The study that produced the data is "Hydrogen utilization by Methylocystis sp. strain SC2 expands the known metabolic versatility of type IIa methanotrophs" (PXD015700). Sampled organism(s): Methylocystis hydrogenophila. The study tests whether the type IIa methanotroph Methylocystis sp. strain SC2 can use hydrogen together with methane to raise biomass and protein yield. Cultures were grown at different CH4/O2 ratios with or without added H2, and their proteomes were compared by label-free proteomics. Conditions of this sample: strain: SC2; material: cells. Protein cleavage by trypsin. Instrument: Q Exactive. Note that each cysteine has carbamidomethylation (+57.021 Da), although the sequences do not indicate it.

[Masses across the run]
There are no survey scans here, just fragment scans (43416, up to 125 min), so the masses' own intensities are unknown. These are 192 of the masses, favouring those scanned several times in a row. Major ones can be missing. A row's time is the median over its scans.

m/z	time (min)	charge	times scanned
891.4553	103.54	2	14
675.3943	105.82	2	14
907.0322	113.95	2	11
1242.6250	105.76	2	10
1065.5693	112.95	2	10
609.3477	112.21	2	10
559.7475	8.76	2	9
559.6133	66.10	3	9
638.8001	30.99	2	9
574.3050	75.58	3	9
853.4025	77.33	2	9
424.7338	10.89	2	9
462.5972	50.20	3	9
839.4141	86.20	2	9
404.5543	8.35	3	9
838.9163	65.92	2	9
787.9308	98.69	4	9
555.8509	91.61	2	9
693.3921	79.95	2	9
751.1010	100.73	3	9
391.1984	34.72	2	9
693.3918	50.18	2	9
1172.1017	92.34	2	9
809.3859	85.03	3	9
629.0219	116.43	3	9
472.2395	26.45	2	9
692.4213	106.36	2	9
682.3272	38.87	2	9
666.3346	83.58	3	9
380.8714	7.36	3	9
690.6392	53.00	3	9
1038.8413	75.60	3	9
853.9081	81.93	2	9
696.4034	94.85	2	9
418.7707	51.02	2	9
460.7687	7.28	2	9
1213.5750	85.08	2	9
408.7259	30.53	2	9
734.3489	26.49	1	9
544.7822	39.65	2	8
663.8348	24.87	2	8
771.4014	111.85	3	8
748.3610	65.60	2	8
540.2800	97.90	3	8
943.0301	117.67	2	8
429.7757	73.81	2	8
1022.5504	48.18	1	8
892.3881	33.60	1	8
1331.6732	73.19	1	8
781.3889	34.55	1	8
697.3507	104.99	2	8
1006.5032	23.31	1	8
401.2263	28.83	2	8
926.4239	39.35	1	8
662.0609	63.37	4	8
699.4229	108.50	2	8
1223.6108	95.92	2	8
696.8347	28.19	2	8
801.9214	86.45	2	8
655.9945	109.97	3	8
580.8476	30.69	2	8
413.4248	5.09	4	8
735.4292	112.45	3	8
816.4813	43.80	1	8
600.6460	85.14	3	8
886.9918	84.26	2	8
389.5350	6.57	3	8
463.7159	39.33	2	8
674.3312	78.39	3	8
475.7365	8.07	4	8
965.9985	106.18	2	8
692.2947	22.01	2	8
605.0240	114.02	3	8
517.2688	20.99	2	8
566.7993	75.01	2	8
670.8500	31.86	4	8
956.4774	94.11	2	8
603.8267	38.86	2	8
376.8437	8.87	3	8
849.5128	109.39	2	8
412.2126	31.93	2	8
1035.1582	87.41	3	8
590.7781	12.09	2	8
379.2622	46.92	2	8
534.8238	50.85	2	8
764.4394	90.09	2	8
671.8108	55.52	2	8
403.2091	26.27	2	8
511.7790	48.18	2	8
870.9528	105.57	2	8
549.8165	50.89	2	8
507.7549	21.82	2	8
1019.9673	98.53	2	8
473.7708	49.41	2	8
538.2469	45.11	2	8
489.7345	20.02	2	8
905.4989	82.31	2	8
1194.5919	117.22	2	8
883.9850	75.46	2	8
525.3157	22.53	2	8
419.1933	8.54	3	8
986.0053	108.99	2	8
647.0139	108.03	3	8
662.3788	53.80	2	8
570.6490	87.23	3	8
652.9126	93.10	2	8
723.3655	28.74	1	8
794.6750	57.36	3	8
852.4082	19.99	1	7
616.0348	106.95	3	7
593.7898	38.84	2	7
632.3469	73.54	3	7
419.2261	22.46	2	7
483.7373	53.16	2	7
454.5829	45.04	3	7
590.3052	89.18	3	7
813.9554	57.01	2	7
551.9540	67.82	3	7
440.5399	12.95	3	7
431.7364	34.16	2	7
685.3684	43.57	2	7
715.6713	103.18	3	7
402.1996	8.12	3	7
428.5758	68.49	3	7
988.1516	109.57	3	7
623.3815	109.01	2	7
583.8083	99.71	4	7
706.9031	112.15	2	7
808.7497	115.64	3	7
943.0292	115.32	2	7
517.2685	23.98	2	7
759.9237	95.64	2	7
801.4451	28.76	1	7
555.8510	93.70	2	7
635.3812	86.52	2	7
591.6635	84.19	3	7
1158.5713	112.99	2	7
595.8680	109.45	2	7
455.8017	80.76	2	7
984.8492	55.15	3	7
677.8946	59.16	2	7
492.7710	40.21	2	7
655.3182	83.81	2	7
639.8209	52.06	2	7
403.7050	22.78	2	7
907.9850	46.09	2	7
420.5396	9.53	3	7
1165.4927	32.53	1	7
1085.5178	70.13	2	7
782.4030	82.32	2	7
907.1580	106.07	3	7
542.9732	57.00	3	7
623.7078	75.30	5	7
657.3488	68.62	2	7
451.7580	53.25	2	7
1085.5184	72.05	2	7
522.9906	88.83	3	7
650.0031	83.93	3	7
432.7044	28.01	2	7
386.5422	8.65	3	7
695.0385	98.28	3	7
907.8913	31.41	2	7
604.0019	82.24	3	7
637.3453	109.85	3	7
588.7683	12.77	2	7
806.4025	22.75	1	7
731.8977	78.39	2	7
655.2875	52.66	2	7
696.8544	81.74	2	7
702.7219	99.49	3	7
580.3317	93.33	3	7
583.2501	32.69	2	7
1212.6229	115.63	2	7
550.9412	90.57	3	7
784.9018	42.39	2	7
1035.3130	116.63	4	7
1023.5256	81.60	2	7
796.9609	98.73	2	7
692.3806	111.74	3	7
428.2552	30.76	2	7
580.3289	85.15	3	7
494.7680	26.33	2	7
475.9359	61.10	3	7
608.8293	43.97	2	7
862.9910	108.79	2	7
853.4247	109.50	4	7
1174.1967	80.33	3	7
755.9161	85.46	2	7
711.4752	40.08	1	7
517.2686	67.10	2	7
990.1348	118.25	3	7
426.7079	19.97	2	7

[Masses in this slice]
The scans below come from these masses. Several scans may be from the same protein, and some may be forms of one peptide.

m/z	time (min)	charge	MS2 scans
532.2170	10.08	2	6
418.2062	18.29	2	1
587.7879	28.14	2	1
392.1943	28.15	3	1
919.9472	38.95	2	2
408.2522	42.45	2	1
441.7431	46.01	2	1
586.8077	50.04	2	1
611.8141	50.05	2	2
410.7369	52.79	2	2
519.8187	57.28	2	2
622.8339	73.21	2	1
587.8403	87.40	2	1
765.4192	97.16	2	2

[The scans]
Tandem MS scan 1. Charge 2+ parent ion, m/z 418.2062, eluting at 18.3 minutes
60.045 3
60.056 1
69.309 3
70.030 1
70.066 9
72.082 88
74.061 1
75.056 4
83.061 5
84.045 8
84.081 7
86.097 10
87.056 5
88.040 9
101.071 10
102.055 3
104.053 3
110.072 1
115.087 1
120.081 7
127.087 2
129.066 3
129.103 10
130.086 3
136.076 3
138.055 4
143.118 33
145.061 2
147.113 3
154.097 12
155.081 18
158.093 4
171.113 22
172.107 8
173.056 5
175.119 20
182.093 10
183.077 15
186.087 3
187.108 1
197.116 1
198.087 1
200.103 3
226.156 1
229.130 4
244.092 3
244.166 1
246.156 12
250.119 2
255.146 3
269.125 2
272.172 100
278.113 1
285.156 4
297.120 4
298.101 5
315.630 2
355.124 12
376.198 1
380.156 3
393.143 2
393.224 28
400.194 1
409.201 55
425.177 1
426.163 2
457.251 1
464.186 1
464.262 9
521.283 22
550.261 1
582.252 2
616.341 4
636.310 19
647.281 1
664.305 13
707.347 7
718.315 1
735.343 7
Fragment matches: {"y1 +R": 175.119, "y2 +A": 246.156, "y3 +F": 393.224, "y4 +A": 464.262, "y5 +G": 521.283, "y6 +D": 636.310, "y7 +A": 707.347, "b2 +QA": 200.103, "y1-NH3": 158.093, "y2-NH3": 229.130, "y3-NH3": 376.198, "b2-H2O": 182.093, "b2-NH3": 183.077, "b3-H2O": 297.120, "b3-NH3": 298.101, "b4-NH3": 355.124, "b5-H2O": 425.177, "b5-NH3": 426.163, "a1": 101.071, "a2": 172.107, "precursor-H2O(2+)": 409.201, "internal ADG": 244.092, "imm. Q-NH3": 84.045, "imm. D": 88.040, "imm. F": 120.081}
First choice: QADGAFAR - very high

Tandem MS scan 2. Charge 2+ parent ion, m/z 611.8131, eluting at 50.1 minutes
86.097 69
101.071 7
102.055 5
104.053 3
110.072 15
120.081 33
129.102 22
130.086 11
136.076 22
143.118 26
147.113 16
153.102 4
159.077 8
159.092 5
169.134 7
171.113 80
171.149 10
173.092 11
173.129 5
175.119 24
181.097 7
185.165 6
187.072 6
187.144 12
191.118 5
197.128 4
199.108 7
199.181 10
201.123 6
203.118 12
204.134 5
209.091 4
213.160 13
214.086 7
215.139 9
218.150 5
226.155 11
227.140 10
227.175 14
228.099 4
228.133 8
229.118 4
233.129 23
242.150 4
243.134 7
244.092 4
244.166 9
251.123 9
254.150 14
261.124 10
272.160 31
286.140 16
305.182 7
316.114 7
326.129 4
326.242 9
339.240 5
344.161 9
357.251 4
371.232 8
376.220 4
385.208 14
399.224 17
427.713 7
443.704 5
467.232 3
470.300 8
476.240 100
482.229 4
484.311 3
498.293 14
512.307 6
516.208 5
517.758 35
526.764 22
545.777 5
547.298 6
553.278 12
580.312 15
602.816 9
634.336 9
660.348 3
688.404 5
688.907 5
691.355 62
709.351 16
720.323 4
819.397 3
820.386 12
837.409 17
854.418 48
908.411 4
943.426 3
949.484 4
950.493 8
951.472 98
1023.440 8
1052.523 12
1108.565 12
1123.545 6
Fragment matches: {"y1 +R": 175.119, "y4 +CVL": 547.298, "y5 +S": 634.336, "y6 +G": 691.355, "y7 +Y": 854.418, "y7(2+)": 427.713, "y8 +P": 951.472, "y8(2+)": 476.240, "y9 +T": 1052.523, "y9(2+)": 526.764, "b2 +VA": 171.113, "b3 +T": 272.160, "y8-H2O(2+)": 467.232, "y9-H2O(2+)": 517.758, "y10-H2O(2+)": 553.278, "b2-H2O": 153.102, "b3-H2O": 254.150, "a2": 143.118, "a3": 244.166, "precursor-H2O(2+)": 602.816, "internal AT": 173.092, "internal TP-H2O": 181.097, "internal VL-CO": 185.165, "internal TP": 199.108, "internal VL": 213.160, "internal PY-CO": 233.129, "internal PY": 261.124, "imm. L/I": 86.097, "imm. Y": 136.076}
First choice: VATPYGSCVLR - very high

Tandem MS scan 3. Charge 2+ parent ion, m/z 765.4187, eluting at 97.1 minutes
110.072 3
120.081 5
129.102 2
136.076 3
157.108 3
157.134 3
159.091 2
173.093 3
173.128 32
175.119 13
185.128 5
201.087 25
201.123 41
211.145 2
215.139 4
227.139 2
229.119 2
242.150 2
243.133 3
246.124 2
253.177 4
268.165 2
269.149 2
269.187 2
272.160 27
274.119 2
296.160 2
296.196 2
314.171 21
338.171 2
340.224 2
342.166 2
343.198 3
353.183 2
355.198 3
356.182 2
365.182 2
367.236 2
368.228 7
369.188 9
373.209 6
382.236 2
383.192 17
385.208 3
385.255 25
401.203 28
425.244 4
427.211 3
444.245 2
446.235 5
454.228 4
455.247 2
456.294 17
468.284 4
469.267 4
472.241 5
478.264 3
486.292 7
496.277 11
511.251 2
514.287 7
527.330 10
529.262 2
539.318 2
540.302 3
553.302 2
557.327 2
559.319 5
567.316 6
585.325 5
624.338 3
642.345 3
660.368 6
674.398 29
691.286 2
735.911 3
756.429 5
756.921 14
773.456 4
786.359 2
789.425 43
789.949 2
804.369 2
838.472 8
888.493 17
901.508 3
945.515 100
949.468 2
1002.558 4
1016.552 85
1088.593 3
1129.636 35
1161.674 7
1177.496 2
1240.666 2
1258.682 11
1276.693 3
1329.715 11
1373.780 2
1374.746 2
Fragment matches: {"y1 +R": 175.119, "y3 +PL": 385.255, "y4 +A": 456.294, "y5 +A": 527.330, "y6 +F": 674.398, "y7 +D": 789.425, "y8 +V": 888.493, "y9 +G": 945.515, "y10 +A": 1016.552, "y11 +L": 1129.636, "y12 +E": 1258.682, "y13 +A": 1329.715, "b2 +SL": 201.123, "b3 +A": 272.160, "b4 +E": 401.203, "b5 +L": 514.287, "b6 +A": 585.325, "b7 +G": 642.345, "y1-H2O": 157.108, "y3-NH3": 368.228, "y12-H2O": 1240.666, "b4-H2O": 383.192, "b5-H2O": 496.277, "b6-H2O": 567.316, "b7-H2O": 624.338, "a2": 173.128, "a4": 373.209, "a5": 486.292, "a6": 557.327, "internal LA-CO": 157.134, "internal AE-CO": 173.093, "internal LA": 185.128, "internal AE": 201.087, "internal PL": 211.145, "internal EL-CO": 215.139, "internal LAG": 242.150, "internal EL": 243.133, "internal LAE-H2O": 296.160, "internal LAE": 314.171, "internal AELA": 385.208, "imm. F": 120.081}
First choice: SLAELAGVDFAAPLR - very high

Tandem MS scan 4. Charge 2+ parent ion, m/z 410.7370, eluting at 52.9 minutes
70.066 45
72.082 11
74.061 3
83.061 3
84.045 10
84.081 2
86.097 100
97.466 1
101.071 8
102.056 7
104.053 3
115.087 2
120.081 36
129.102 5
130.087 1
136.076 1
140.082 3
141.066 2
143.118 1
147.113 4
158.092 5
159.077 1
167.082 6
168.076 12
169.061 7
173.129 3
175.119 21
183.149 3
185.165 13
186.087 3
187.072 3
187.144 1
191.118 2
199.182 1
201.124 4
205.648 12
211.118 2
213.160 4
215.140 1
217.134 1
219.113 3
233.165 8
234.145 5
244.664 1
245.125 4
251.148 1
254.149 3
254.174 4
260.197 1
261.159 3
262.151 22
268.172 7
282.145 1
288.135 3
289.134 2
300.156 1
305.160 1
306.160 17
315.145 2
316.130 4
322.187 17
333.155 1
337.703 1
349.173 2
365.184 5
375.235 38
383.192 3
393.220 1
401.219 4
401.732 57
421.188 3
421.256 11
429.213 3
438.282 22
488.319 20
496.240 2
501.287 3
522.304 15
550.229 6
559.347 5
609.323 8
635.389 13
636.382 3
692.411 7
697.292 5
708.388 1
Fragment matches: {"y1 +R": 175.119, "y2 +S": 262.151, "y3 +L": 375.235, "y4 +L": 488.319, "y4(2+)": 244.664, "y5 +F": 635.389, "y6 +G": 692.411, "b2 +QG": 186.087, "b3 +F": 333.155, "y2-NH3": 245.125, "y6-H2O(2+)": 337.703, "b2-H2O": 168.076, "b2-NH3": 169.061, "b3-H2O": 315.145, "b3-NH3": 316.130, "b4-NH3": 429.213, "a1": 101.071, "a2": 158.092, "a3": 305.160, "precursor-H2O(2+)": 401.732, "internal LS-CO": 173.129, "internal LS": 201.124, "internal FL-CO": 233.165, "internal FL": 261.159, "imm. Q-NH3": 84.045, "imm. L/I": 86.097, "imm. F": 120.081}
First choice: QGFLLSR - very high

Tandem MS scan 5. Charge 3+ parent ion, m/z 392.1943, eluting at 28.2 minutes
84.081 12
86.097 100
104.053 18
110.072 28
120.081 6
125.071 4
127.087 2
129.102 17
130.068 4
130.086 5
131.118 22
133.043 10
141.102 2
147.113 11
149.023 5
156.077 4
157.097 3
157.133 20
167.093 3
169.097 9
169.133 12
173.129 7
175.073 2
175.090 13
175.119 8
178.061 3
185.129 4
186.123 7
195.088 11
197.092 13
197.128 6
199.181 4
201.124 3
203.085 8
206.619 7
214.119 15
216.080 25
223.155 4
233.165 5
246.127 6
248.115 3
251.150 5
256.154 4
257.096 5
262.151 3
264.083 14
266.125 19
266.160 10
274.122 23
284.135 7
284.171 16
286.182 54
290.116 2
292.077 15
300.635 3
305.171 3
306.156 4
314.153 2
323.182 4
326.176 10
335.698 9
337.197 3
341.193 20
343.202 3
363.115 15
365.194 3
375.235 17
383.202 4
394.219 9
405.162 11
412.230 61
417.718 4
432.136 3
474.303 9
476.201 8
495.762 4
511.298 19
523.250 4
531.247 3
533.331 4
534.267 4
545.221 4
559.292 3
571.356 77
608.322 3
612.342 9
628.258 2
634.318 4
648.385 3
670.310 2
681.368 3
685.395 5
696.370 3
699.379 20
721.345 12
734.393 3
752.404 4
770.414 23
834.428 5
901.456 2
Fragment matches: {"y1 +K": 147.113, "y2 +H": 284.171, "y3 +G": 341.193, "y4 +A": 412.230, "y4(2+)": 206.619, "y5 +V": 511.298, "y5(2+)": 256.154, "y6 +T": 612.342, "y7 +S": 699.379, "y8 +A": 770.414, "y9 +M": 901.456, "y10(2+) +C": 531.247, "b2 +LC": 274.122, "b3 +M": 405.162, "b4 +A": 476.201, "y1-H2O": 129.102, "y1-NH3": 130.086, "y2-H2O": 266.160, "y3-H2O": 323.182, "y4-H2O": 394.219, "y7-H2O": 681.368, "y8-H2O": 752.404, "b5-H2O": 545.221, "a2": 246.127, "internal AGH": 266.125, "internal MAS": 290.116, "internal CMA": 363.115, "internal VAGH": 365.194, "imm. K-NH3": 84.081, "imm. L/I": 86.097, "imm. M": 104.053, "imm. H": 110.072, "imm. C(cam)": 133.043}
First choice: LCMASTVAGHK - very high
Likely also present: VNPVLSR, charge 2, m/z 392.74; its peaks: y1 175.119, b2 214.119, y2 262.151, y3 375.235, y4 474.303, y5 571.356, y6 685.395

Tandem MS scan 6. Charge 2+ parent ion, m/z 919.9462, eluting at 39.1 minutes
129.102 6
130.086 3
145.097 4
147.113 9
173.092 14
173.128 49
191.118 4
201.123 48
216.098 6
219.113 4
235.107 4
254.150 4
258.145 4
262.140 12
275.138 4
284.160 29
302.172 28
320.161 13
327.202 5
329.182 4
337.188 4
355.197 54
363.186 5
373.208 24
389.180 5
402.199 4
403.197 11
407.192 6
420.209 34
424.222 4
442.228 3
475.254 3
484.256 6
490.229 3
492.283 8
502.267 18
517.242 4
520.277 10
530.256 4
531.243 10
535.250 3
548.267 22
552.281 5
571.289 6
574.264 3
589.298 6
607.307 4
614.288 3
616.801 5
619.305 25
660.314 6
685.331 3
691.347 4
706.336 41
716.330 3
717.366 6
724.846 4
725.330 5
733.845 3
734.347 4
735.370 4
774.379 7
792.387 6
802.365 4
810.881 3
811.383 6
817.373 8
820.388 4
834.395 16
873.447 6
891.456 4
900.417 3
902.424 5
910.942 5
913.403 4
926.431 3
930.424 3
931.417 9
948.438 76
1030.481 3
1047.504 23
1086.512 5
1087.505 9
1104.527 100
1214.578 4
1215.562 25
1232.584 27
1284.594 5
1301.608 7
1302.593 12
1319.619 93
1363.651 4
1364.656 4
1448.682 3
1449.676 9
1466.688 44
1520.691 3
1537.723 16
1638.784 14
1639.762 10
Fragment matches: {"y1 +K": 147.113, "y2 +D": 262.140, "y3 +T": 363.186, "y4 +G": 420.209, "y5 +Q": 548.267, "y6 +A": 619.305, "y7 +S": 706.336, "y8 +Q": 834.395, "y9 +N": 948.438, "y10 +V": 1047.504, "y11 +G": 1104.527, "y12 +Q": 1232.584, "y12(2+)": 616.801, "y13 +S": 1319.619, "y13(2+)": 660.314, "y14 +F": 1466.688, "y14(2+)": 733.845, "y15 +A": 1537.723, "y16 +T": 1638.784, "b2 +TV": 201.123, "b3 +T": 302.172, "b4 +A": 373.208, "b5 +F": 520.277, "b6 +S": 607.307, "b7 +Q": 735.370, "b8 +G": 792.387, "b9 +V": 891.456, "y1-H2O": 129.102, "y1-NH3": 130.086, "y4-H2O": 402.199, "y5-H2O": 530.256, "y5-NH3": 531.243, "y8-NH3": 817.373, "y9-H2O": 930.424, "y9-NH3": 931.417, "y10-NH3": 1030.481, "y11-H2O": 1086.512, "y11-NH3": 1087.505, "y12-H2O": 1214.578, "y12-NH3": 1215.562, "y13-H2O": 1301.608, "y13-NH3": 1302.593, "y14-H2O": 1448.682, "y14-H2O(2+)": 724.846, "y14-NH3(2+)": 725.330, "y15-NH3": 1520.691, "y16-H2O(2+)": 810.881, "y16-NH3(2+)": 811.383, "b3-H2O": 284.160, "b4-H2O": 355.197, "b5-H2O": 502.267, "b6-H2O": 589.298, "b8-H2O": 774.379, "b9-H2O": 873.447, "a2": 173.128, "a5": 492.283, "precursor-H2O(2+)": 910.942, "internal TA-CO": 145.097, "internal TA": 173.092, "internal AF-CO": 191.118, "internal SQ": 216.098, "internal AF": 219.113, "internal FS": 235.107, "internal TAF": 320.161, "internal TAFS": 407.192, "y14(2+) M+1": 734.347}
First choice: TVTAFSQGVNQSAQGTDK - very high

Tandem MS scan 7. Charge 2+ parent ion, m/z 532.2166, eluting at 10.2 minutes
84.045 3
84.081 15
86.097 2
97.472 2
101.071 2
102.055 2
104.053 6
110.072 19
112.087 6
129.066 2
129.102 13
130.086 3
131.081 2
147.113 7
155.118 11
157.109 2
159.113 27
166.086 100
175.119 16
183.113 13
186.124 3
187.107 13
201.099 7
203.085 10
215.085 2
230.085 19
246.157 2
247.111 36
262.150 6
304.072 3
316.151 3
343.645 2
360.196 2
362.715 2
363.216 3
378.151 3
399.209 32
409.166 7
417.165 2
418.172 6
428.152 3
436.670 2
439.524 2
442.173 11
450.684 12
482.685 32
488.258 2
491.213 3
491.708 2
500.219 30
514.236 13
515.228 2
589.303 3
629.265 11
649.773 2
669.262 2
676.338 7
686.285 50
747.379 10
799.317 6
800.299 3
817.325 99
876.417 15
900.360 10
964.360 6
Fragment matches: -
First choice: none found

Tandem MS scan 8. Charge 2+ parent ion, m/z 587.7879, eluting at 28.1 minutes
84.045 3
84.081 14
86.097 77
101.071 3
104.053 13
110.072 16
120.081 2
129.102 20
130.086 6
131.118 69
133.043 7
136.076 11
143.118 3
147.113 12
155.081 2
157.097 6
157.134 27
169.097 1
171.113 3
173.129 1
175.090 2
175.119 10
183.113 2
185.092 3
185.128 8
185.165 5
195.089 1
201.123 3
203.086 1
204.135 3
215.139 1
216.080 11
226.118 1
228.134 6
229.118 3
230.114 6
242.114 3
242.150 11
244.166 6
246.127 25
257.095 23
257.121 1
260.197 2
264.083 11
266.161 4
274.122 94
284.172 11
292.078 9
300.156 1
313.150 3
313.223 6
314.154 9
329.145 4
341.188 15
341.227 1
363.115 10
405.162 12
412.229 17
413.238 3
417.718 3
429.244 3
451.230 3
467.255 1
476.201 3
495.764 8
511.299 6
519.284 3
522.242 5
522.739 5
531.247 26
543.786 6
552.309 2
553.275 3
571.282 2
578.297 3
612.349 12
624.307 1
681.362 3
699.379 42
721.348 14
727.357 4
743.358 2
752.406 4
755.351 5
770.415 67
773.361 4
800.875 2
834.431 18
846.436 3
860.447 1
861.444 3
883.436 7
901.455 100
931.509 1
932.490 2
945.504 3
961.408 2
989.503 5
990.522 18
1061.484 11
Same neutral mass as scan 5, in a different charge state and at about the same time. The peaks in common include scan 5's y2, y4, y5, y6, y7, y8, y9 and y10(2+).
Fragment matches: {"y1 +K": 147.113, "y2 +H": 284.172, "y4 +AG": 412.229, "y5 +V": 511.299, "y6 +T": 612.349, "y7 +S": 699.379, "y8 +A": 770.415, "y9 +M": 901.455, "y9(2+)": 451.230, "y10 +C": 1061.484, "y10(2+)": 531.247, "b2 +LC": 274.122, "b3 +M": 405.162, "b4 +A": 476.201, "y1-H2O": 129.102, "y1-NH3": 130.086, "y2-H2O": 266.161, "y7-H2O": 681.362, "y8-H2O": 752.406, "y9-H2O": 883.436, "y10-H2O(2+)": 522.242, "a2": 246.127, "internal VA-CO": 143.118, "internal VA": 171.113, "internal TV-CO": 173.129, "internal MA-CO": 175.090, "internal TV-H2O": 183.113, "internal GH": 195.089, "internal TV": 201.123, "internal MA": 203.086, "internal VAG": 228.134, "internal CM-CO": 264.083, "internal CM": 292.078, "internal CMA": 363.115, "imm. K-NH3": 84.081, "imm. L/I": 86.097, "imm. M": 104.053, "imm. H": 110.072, "imm. C(cam)": 133.043, "y10-H2O(2+) M+1": 522.739}
First choice: LCMASTVAGHK - very high

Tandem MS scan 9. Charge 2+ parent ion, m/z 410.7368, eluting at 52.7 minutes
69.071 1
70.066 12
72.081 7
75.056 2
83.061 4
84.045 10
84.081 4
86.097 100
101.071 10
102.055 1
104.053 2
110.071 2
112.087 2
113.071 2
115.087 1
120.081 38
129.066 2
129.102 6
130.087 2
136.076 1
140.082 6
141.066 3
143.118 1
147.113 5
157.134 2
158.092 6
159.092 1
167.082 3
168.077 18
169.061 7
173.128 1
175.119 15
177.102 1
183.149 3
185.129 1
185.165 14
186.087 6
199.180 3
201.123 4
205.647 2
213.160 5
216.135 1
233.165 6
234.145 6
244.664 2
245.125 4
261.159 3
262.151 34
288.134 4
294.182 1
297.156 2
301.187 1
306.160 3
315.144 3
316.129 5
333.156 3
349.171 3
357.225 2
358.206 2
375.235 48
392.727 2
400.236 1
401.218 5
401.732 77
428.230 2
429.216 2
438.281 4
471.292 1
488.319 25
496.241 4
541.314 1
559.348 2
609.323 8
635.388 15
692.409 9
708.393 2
The same precursor as scan 4 and at about the same time. The peaks in common include scan 4's b3, y1, y2, y3, y4, y4(2+), y5 and y6.
Fragment matches: {"y1 +R": 175.119, "y2 +S": 262.151, "y3 +L": 375.235, "y4 +L": 488.319, "y4(2+)": 244.664, "y5 +F": 635.388, "y6 +G": 692.409, "b2 +QG": 186.087, "b3 +F": 333.156, "y2-NH3": 245.125, "y3-H2O": 357.225, "y3-NH3": 358.206, "y4-NH3": 471.292, "b2-H2O": 168.077, "b2-NH3": 169.061, "b3-H2O": 315.144, "b3-NH3": 316.129, "b4-H2O": 428.230, "b4-NH3": 429.216, "b5-H2O": 541.314, "a1": 101.071, "a2": 158.092, "precursor-H2O(2+)": 401.732, "internal LS-CO": 173.128, "internal LS": 201.123, "internal FL-CO": 233.165, "internal FL": 261.159, "imm. Q-NH3": 84.045, "imm. L/I": 86.097, "imm. R-NH3": 112.087, "imm. F": 120.081}
First choice: QGFLLSR - very high

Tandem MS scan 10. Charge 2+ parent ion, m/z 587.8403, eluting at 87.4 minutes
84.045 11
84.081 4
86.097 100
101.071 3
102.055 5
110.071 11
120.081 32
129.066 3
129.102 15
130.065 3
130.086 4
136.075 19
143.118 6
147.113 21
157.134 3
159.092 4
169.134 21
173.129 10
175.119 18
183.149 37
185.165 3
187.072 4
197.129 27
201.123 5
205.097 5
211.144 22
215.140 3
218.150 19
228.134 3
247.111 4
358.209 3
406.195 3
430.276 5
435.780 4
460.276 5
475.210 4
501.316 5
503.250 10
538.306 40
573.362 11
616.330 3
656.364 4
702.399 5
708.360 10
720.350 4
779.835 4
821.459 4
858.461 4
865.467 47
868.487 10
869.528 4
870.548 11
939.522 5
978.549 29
Fragment matches: -
First choice: no reliable match

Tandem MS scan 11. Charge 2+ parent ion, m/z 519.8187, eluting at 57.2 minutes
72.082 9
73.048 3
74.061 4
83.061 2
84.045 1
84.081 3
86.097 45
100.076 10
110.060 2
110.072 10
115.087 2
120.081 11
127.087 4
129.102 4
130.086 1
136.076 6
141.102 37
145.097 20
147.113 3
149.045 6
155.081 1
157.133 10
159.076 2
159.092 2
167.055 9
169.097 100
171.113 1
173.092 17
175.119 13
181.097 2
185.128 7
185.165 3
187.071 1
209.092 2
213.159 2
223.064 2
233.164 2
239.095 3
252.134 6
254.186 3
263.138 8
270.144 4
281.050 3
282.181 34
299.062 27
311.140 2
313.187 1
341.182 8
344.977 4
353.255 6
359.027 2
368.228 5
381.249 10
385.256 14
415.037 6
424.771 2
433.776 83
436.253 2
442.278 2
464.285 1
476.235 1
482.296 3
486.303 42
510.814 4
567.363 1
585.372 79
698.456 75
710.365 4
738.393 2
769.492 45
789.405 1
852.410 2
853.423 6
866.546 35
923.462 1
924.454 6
Fragment matches: {"y1 +R": 175.119, "y3 +PL": 385.256, "y4 +T": 486.303, "y5 +V": 585.372, "y6 +I": 698.456, "y7 +A": 769.492, "y8 +P": 866.546, "y8(2+)": 433.776, "b2 +AT": 173.092, "b3 +P": 270.144, "b4 +A": 341.182, "y3-NH3": 368.228, "y5-H2O": 567.363, "y8-H2O(2+)": 424.771, "b2-H2O": 155.081, "b3-H2O": 252.134, "b5-H2O": 436.253, "a2": 145.097, "a4": 313.187, "precursor-H2O(2+)": 510.814, "internal PA-CO": 141.102, "internal AI-CO": 157.133, "internal PA": 169.097, "internal AI": 185.128, "internal IV-CO": 185.165, "internal IV": 213.159, "internal PAI": 282.181, "internal PAIV": 381.249, "internal PAIVT": 482.296, "imm. V": 72.082, "imm. T": 74.061, "imm. L/I": 86.097}
First choice: ATPAIVTPLR - very high

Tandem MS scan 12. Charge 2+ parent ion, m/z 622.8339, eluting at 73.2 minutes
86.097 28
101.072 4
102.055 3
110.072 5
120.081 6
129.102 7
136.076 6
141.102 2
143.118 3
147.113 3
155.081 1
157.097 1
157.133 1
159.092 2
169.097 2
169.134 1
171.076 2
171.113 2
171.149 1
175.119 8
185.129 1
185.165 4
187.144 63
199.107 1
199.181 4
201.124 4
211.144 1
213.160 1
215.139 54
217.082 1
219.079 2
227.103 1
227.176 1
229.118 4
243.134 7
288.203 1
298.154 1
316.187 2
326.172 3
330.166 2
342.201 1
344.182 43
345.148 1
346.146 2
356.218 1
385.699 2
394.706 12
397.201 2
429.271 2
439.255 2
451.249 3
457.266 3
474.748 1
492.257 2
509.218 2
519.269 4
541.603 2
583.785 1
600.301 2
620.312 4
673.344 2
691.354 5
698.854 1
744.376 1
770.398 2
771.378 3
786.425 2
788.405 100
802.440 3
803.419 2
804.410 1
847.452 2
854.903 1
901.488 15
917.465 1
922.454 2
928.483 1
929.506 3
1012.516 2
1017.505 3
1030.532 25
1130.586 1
Fragment matches: {"y1 +R": 175.119, "y4 +GWT": 519.269, "y5 +T": 620.312, "y6 +A": 691.354, "y7 +P": 788.405, "y7(2+)": 394.706, "y8 +L": 901.488, "y8(2+)": 451.249, "y9 +E": 1030.532, "b2 +TL": 215.139, "b3 +E": 344.182, "b4 +L": 457.266, "y6-H2O": 673.344, "y7-H2O": 770.398, "y7-NH3": 771.378, "y7-H2O(2+)": 385.699, "y9-H2O": 1012.516, "b3-H2O": 326.172, "b4-H2O": 439.255, "a2": 187.144, "a3": 316.187, "a4": 429.271, "internal PA-CO": 141.102, "internal PA": 169.097, "internal LP": 211.144, "internal LE": 243.134, "internal LEL": 356.218, "imm. L/I": 86.097, "imm. E": 102.055, "imm. W": 159.092}
First choice: TLELPATGWTR - very high

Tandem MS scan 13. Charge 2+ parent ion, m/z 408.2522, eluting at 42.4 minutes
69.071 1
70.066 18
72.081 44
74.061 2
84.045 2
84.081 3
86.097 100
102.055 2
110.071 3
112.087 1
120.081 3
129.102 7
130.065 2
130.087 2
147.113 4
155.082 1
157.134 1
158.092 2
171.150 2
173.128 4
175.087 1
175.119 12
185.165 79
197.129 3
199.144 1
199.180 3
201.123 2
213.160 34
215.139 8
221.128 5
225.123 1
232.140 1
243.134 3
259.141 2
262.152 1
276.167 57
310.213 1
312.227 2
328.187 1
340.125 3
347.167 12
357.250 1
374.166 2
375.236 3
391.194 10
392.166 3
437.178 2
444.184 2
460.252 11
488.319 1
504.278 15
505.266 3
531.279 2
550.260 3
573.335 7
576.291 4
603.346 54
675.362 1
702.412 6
Fragment matches: {"y1 +R": 175.119, "y2 +T": 276.167, "y3 +D": 391.194, "y4 +I": 504.278, "y5 +V": 603.346, "y6 +V": 702.412, "b2 +LV": 213.160, "b3 +V": 312.227, "y1-NH3": 158.092, "y2-NH3": 259.141, "y3-NH3": 374.166, "a2": 185.165, "internal VV-CO": 171.150, "internal VV": 199.144, "internal VID": 328.187, "imm. V": 72.081, "imm. T": 74.061, "imm. L/I": 86.097, "imm. R-NH3": 112.087}
First choice: LVVIDTR - very high

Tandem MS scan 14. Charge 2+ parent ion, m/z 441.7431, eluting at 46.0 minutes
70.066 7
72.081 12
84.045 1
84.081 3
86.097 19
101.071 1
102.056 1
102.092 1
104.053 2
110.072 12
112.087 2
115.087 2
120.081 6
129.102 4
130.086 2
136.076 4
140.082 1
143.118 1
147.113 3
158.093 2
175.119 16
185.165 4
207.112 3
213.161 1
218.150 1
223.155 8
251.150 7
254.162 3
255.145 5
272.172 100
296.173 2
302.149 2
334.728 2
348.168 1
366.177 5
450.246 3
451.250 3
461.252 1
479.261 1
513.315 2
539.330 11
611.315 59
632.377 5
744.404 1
Fragment matches: -
First choice: unidentified

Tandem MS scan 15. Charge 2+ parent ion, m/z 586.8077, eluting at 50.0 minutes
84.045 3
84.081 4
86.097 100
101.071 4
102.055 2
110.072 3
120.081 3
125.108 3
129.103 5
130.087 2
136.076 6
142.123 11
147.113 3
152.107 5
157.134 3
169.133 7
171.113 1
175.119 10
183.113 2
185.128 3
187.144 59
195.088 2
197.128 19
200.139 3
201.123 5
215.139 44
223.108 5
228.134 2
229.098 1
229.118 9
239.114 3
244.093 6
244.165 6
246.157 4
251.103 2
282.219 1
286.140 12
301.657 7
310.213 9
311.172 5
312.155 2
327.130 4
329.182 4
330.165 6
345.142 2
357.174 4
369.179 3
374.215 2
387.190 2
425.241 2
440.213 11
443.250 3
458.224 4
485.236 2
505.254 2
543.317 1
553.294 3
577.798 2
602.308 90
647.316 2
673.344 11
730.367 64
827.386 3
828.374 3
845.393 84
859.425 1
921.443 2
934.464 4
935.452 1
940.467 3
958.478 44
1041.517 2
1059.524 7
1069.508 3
Fragment matches: -
First choice: no peptide assigned

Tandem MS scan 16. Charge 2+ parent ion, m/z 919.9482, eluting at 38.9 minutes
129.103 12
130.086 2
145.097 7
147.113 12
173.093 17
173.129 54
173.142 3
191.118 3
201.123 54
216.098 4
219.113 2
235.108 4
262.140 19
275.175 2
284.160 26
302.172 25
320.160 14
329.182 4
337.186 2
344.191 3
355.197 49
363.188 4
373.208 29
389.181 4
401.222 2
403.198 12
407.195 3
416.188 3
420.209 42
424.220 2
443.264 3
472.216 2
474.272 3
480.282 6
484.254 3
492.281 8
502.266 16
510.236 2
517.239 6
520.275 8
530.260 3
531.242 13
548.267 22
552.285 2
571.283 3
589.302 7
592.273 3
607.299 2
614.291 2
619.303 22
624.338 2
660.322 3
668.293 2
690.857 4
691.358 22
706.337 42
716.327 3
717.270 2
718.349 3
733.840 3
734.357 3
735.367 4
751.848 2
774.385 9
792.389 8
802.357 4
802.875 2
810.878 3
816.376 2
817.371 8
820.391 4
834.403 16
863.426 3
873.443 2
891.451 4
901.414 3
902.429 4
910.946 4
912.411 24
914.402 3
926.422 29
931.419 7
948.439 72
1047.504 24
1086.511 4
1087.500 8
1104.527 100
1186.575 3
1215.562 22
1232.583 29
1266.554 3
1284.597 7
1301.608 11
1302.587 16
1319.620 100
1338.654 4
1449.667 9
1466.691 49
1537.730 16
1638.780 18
The same precursor as scan 6 and at about the same time. Recurring here: that scan's y11, y12, y13, y13(2+), y14, y14(2+), y15 and y16.
Fragment matches: {"y1 +K": 147.113, "y2 +D": 262.140, "y3 +T": 363.188, "y4 +G": 420.209, "y5 +Q": 548.267, "y6 +A": 619.303, "y7 +S": 706.337, "y8 +Q": 834.403, "y9 +N": 948.439, "y10 +V": 1047.504, "y11 +G": 1104.527, "y12 +Q": 1232.583, "y13 +S": 1319.620, "y13(2+)": 660.322, "y14 +F": 1466.691, "y14(2+)": 733.840, "y15 +A": 1537.730, "y16 +T": 1638.780, "b2 +TV": 201.123, "b3 +T": 302.172, "b4 +A": 373.208, "b5 +F": 520.275, "b7 +SQ": 735.367, "b8 +G": 792.389, "b9 +V": 891.451, "y1-H2O": 129.103, "y1-NH3": 130.086, "y5-H2O": 530.260, "y5-NH3": 531.242, "y8-H2O": 816.376, "y8-NH3": 817.371, "y9-NH3": 931.419, "y11-H2O": 1086.511, "y11-NH3": 1087.500, "y12-NH3": 1215.562, "y13-H2O": 1301.608, "y13-NH3": 1302.587, "y14-NH3": 1449.667, "y16-H2O(2+)": 810.878, "b3-H2O": 284.160, "b4-H2O": 355.197, "b5-H2O": 502.266, "b6-H2O": 589.302, "b7-NH3": 718.349, "b8-H2O": 774.385, "b9-H2O": 873.443, "a2": 173.129, "a5": 492.281, "precursor-H2O(2+)": 910.946, "internal TA-CO": 145.097, "internal TA": 173.093, "internal AF-CO": 191.118, "internal SQ": 216.098, "internal AF": 219.113, "internal FS": 235.108, "internal TAF": 320.160, "internal TAFS": 407.195}
First choice: TVTAFSQGVNQSAQGTDK - very high

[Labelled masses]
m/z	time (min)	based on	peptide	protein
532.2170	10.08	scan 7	unlabelled	-
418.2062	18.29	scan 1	QADGAFAR	Nitrate reductase (A0ABX6EJB3)
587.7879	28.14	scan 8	LCMASTVAGHK	Nitrate reductase (A0ABX6EJB3)
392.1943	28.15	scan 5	LCMASTVAGHK	Nitrate reductase (A0ABX6EJB3)
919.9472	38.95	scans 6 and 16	TVTAFSQGVNQSAQGTDK	Nitrate reductase (A0ABX6EJB3)
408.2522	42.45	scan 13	LVVIDTR	Nitrate reductase (A0ABX6EJB3)
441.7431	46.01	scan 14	unlabelled	-
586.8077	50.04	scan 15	unlabelled	-
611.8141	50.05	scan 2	VATPYGSCVLR	Nitrate reductase (A0ABX6EJB3)
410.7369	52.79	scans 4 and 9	QGFLLSR	Nitrate reductase (A0ABX6EJB3)
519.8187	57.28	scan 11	ATPAIVTPLR	a variant or close relative of Nitrate reductase (A0ABX6EJB3)
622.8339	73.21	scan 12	TLELPATGWTR	Pseudouridine synthase (A0ABX6EIL5)
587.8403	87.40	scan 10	unlabelled	-
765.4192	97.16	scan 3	SLAELAGVDFAAPLR	Pseudouridine synthase (A0ABX6EIL5)

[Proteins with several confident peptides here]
- Scans 1, 2, 4, 5, 6, 8, 9, 11, 13 and 16: 7 peptides of Nitrate reductase (F7D13_10505, A0ABX6EJB3, Methylocystis rosea) or of its close relatives.
- Scans 3 and 12: 2 peptides of Pseudouridine synthase (F7D13_09685, A0ABX6EIL5, Methylocystis rosea). These scans cover residues 228-238 and 343-357 of its 668 residues.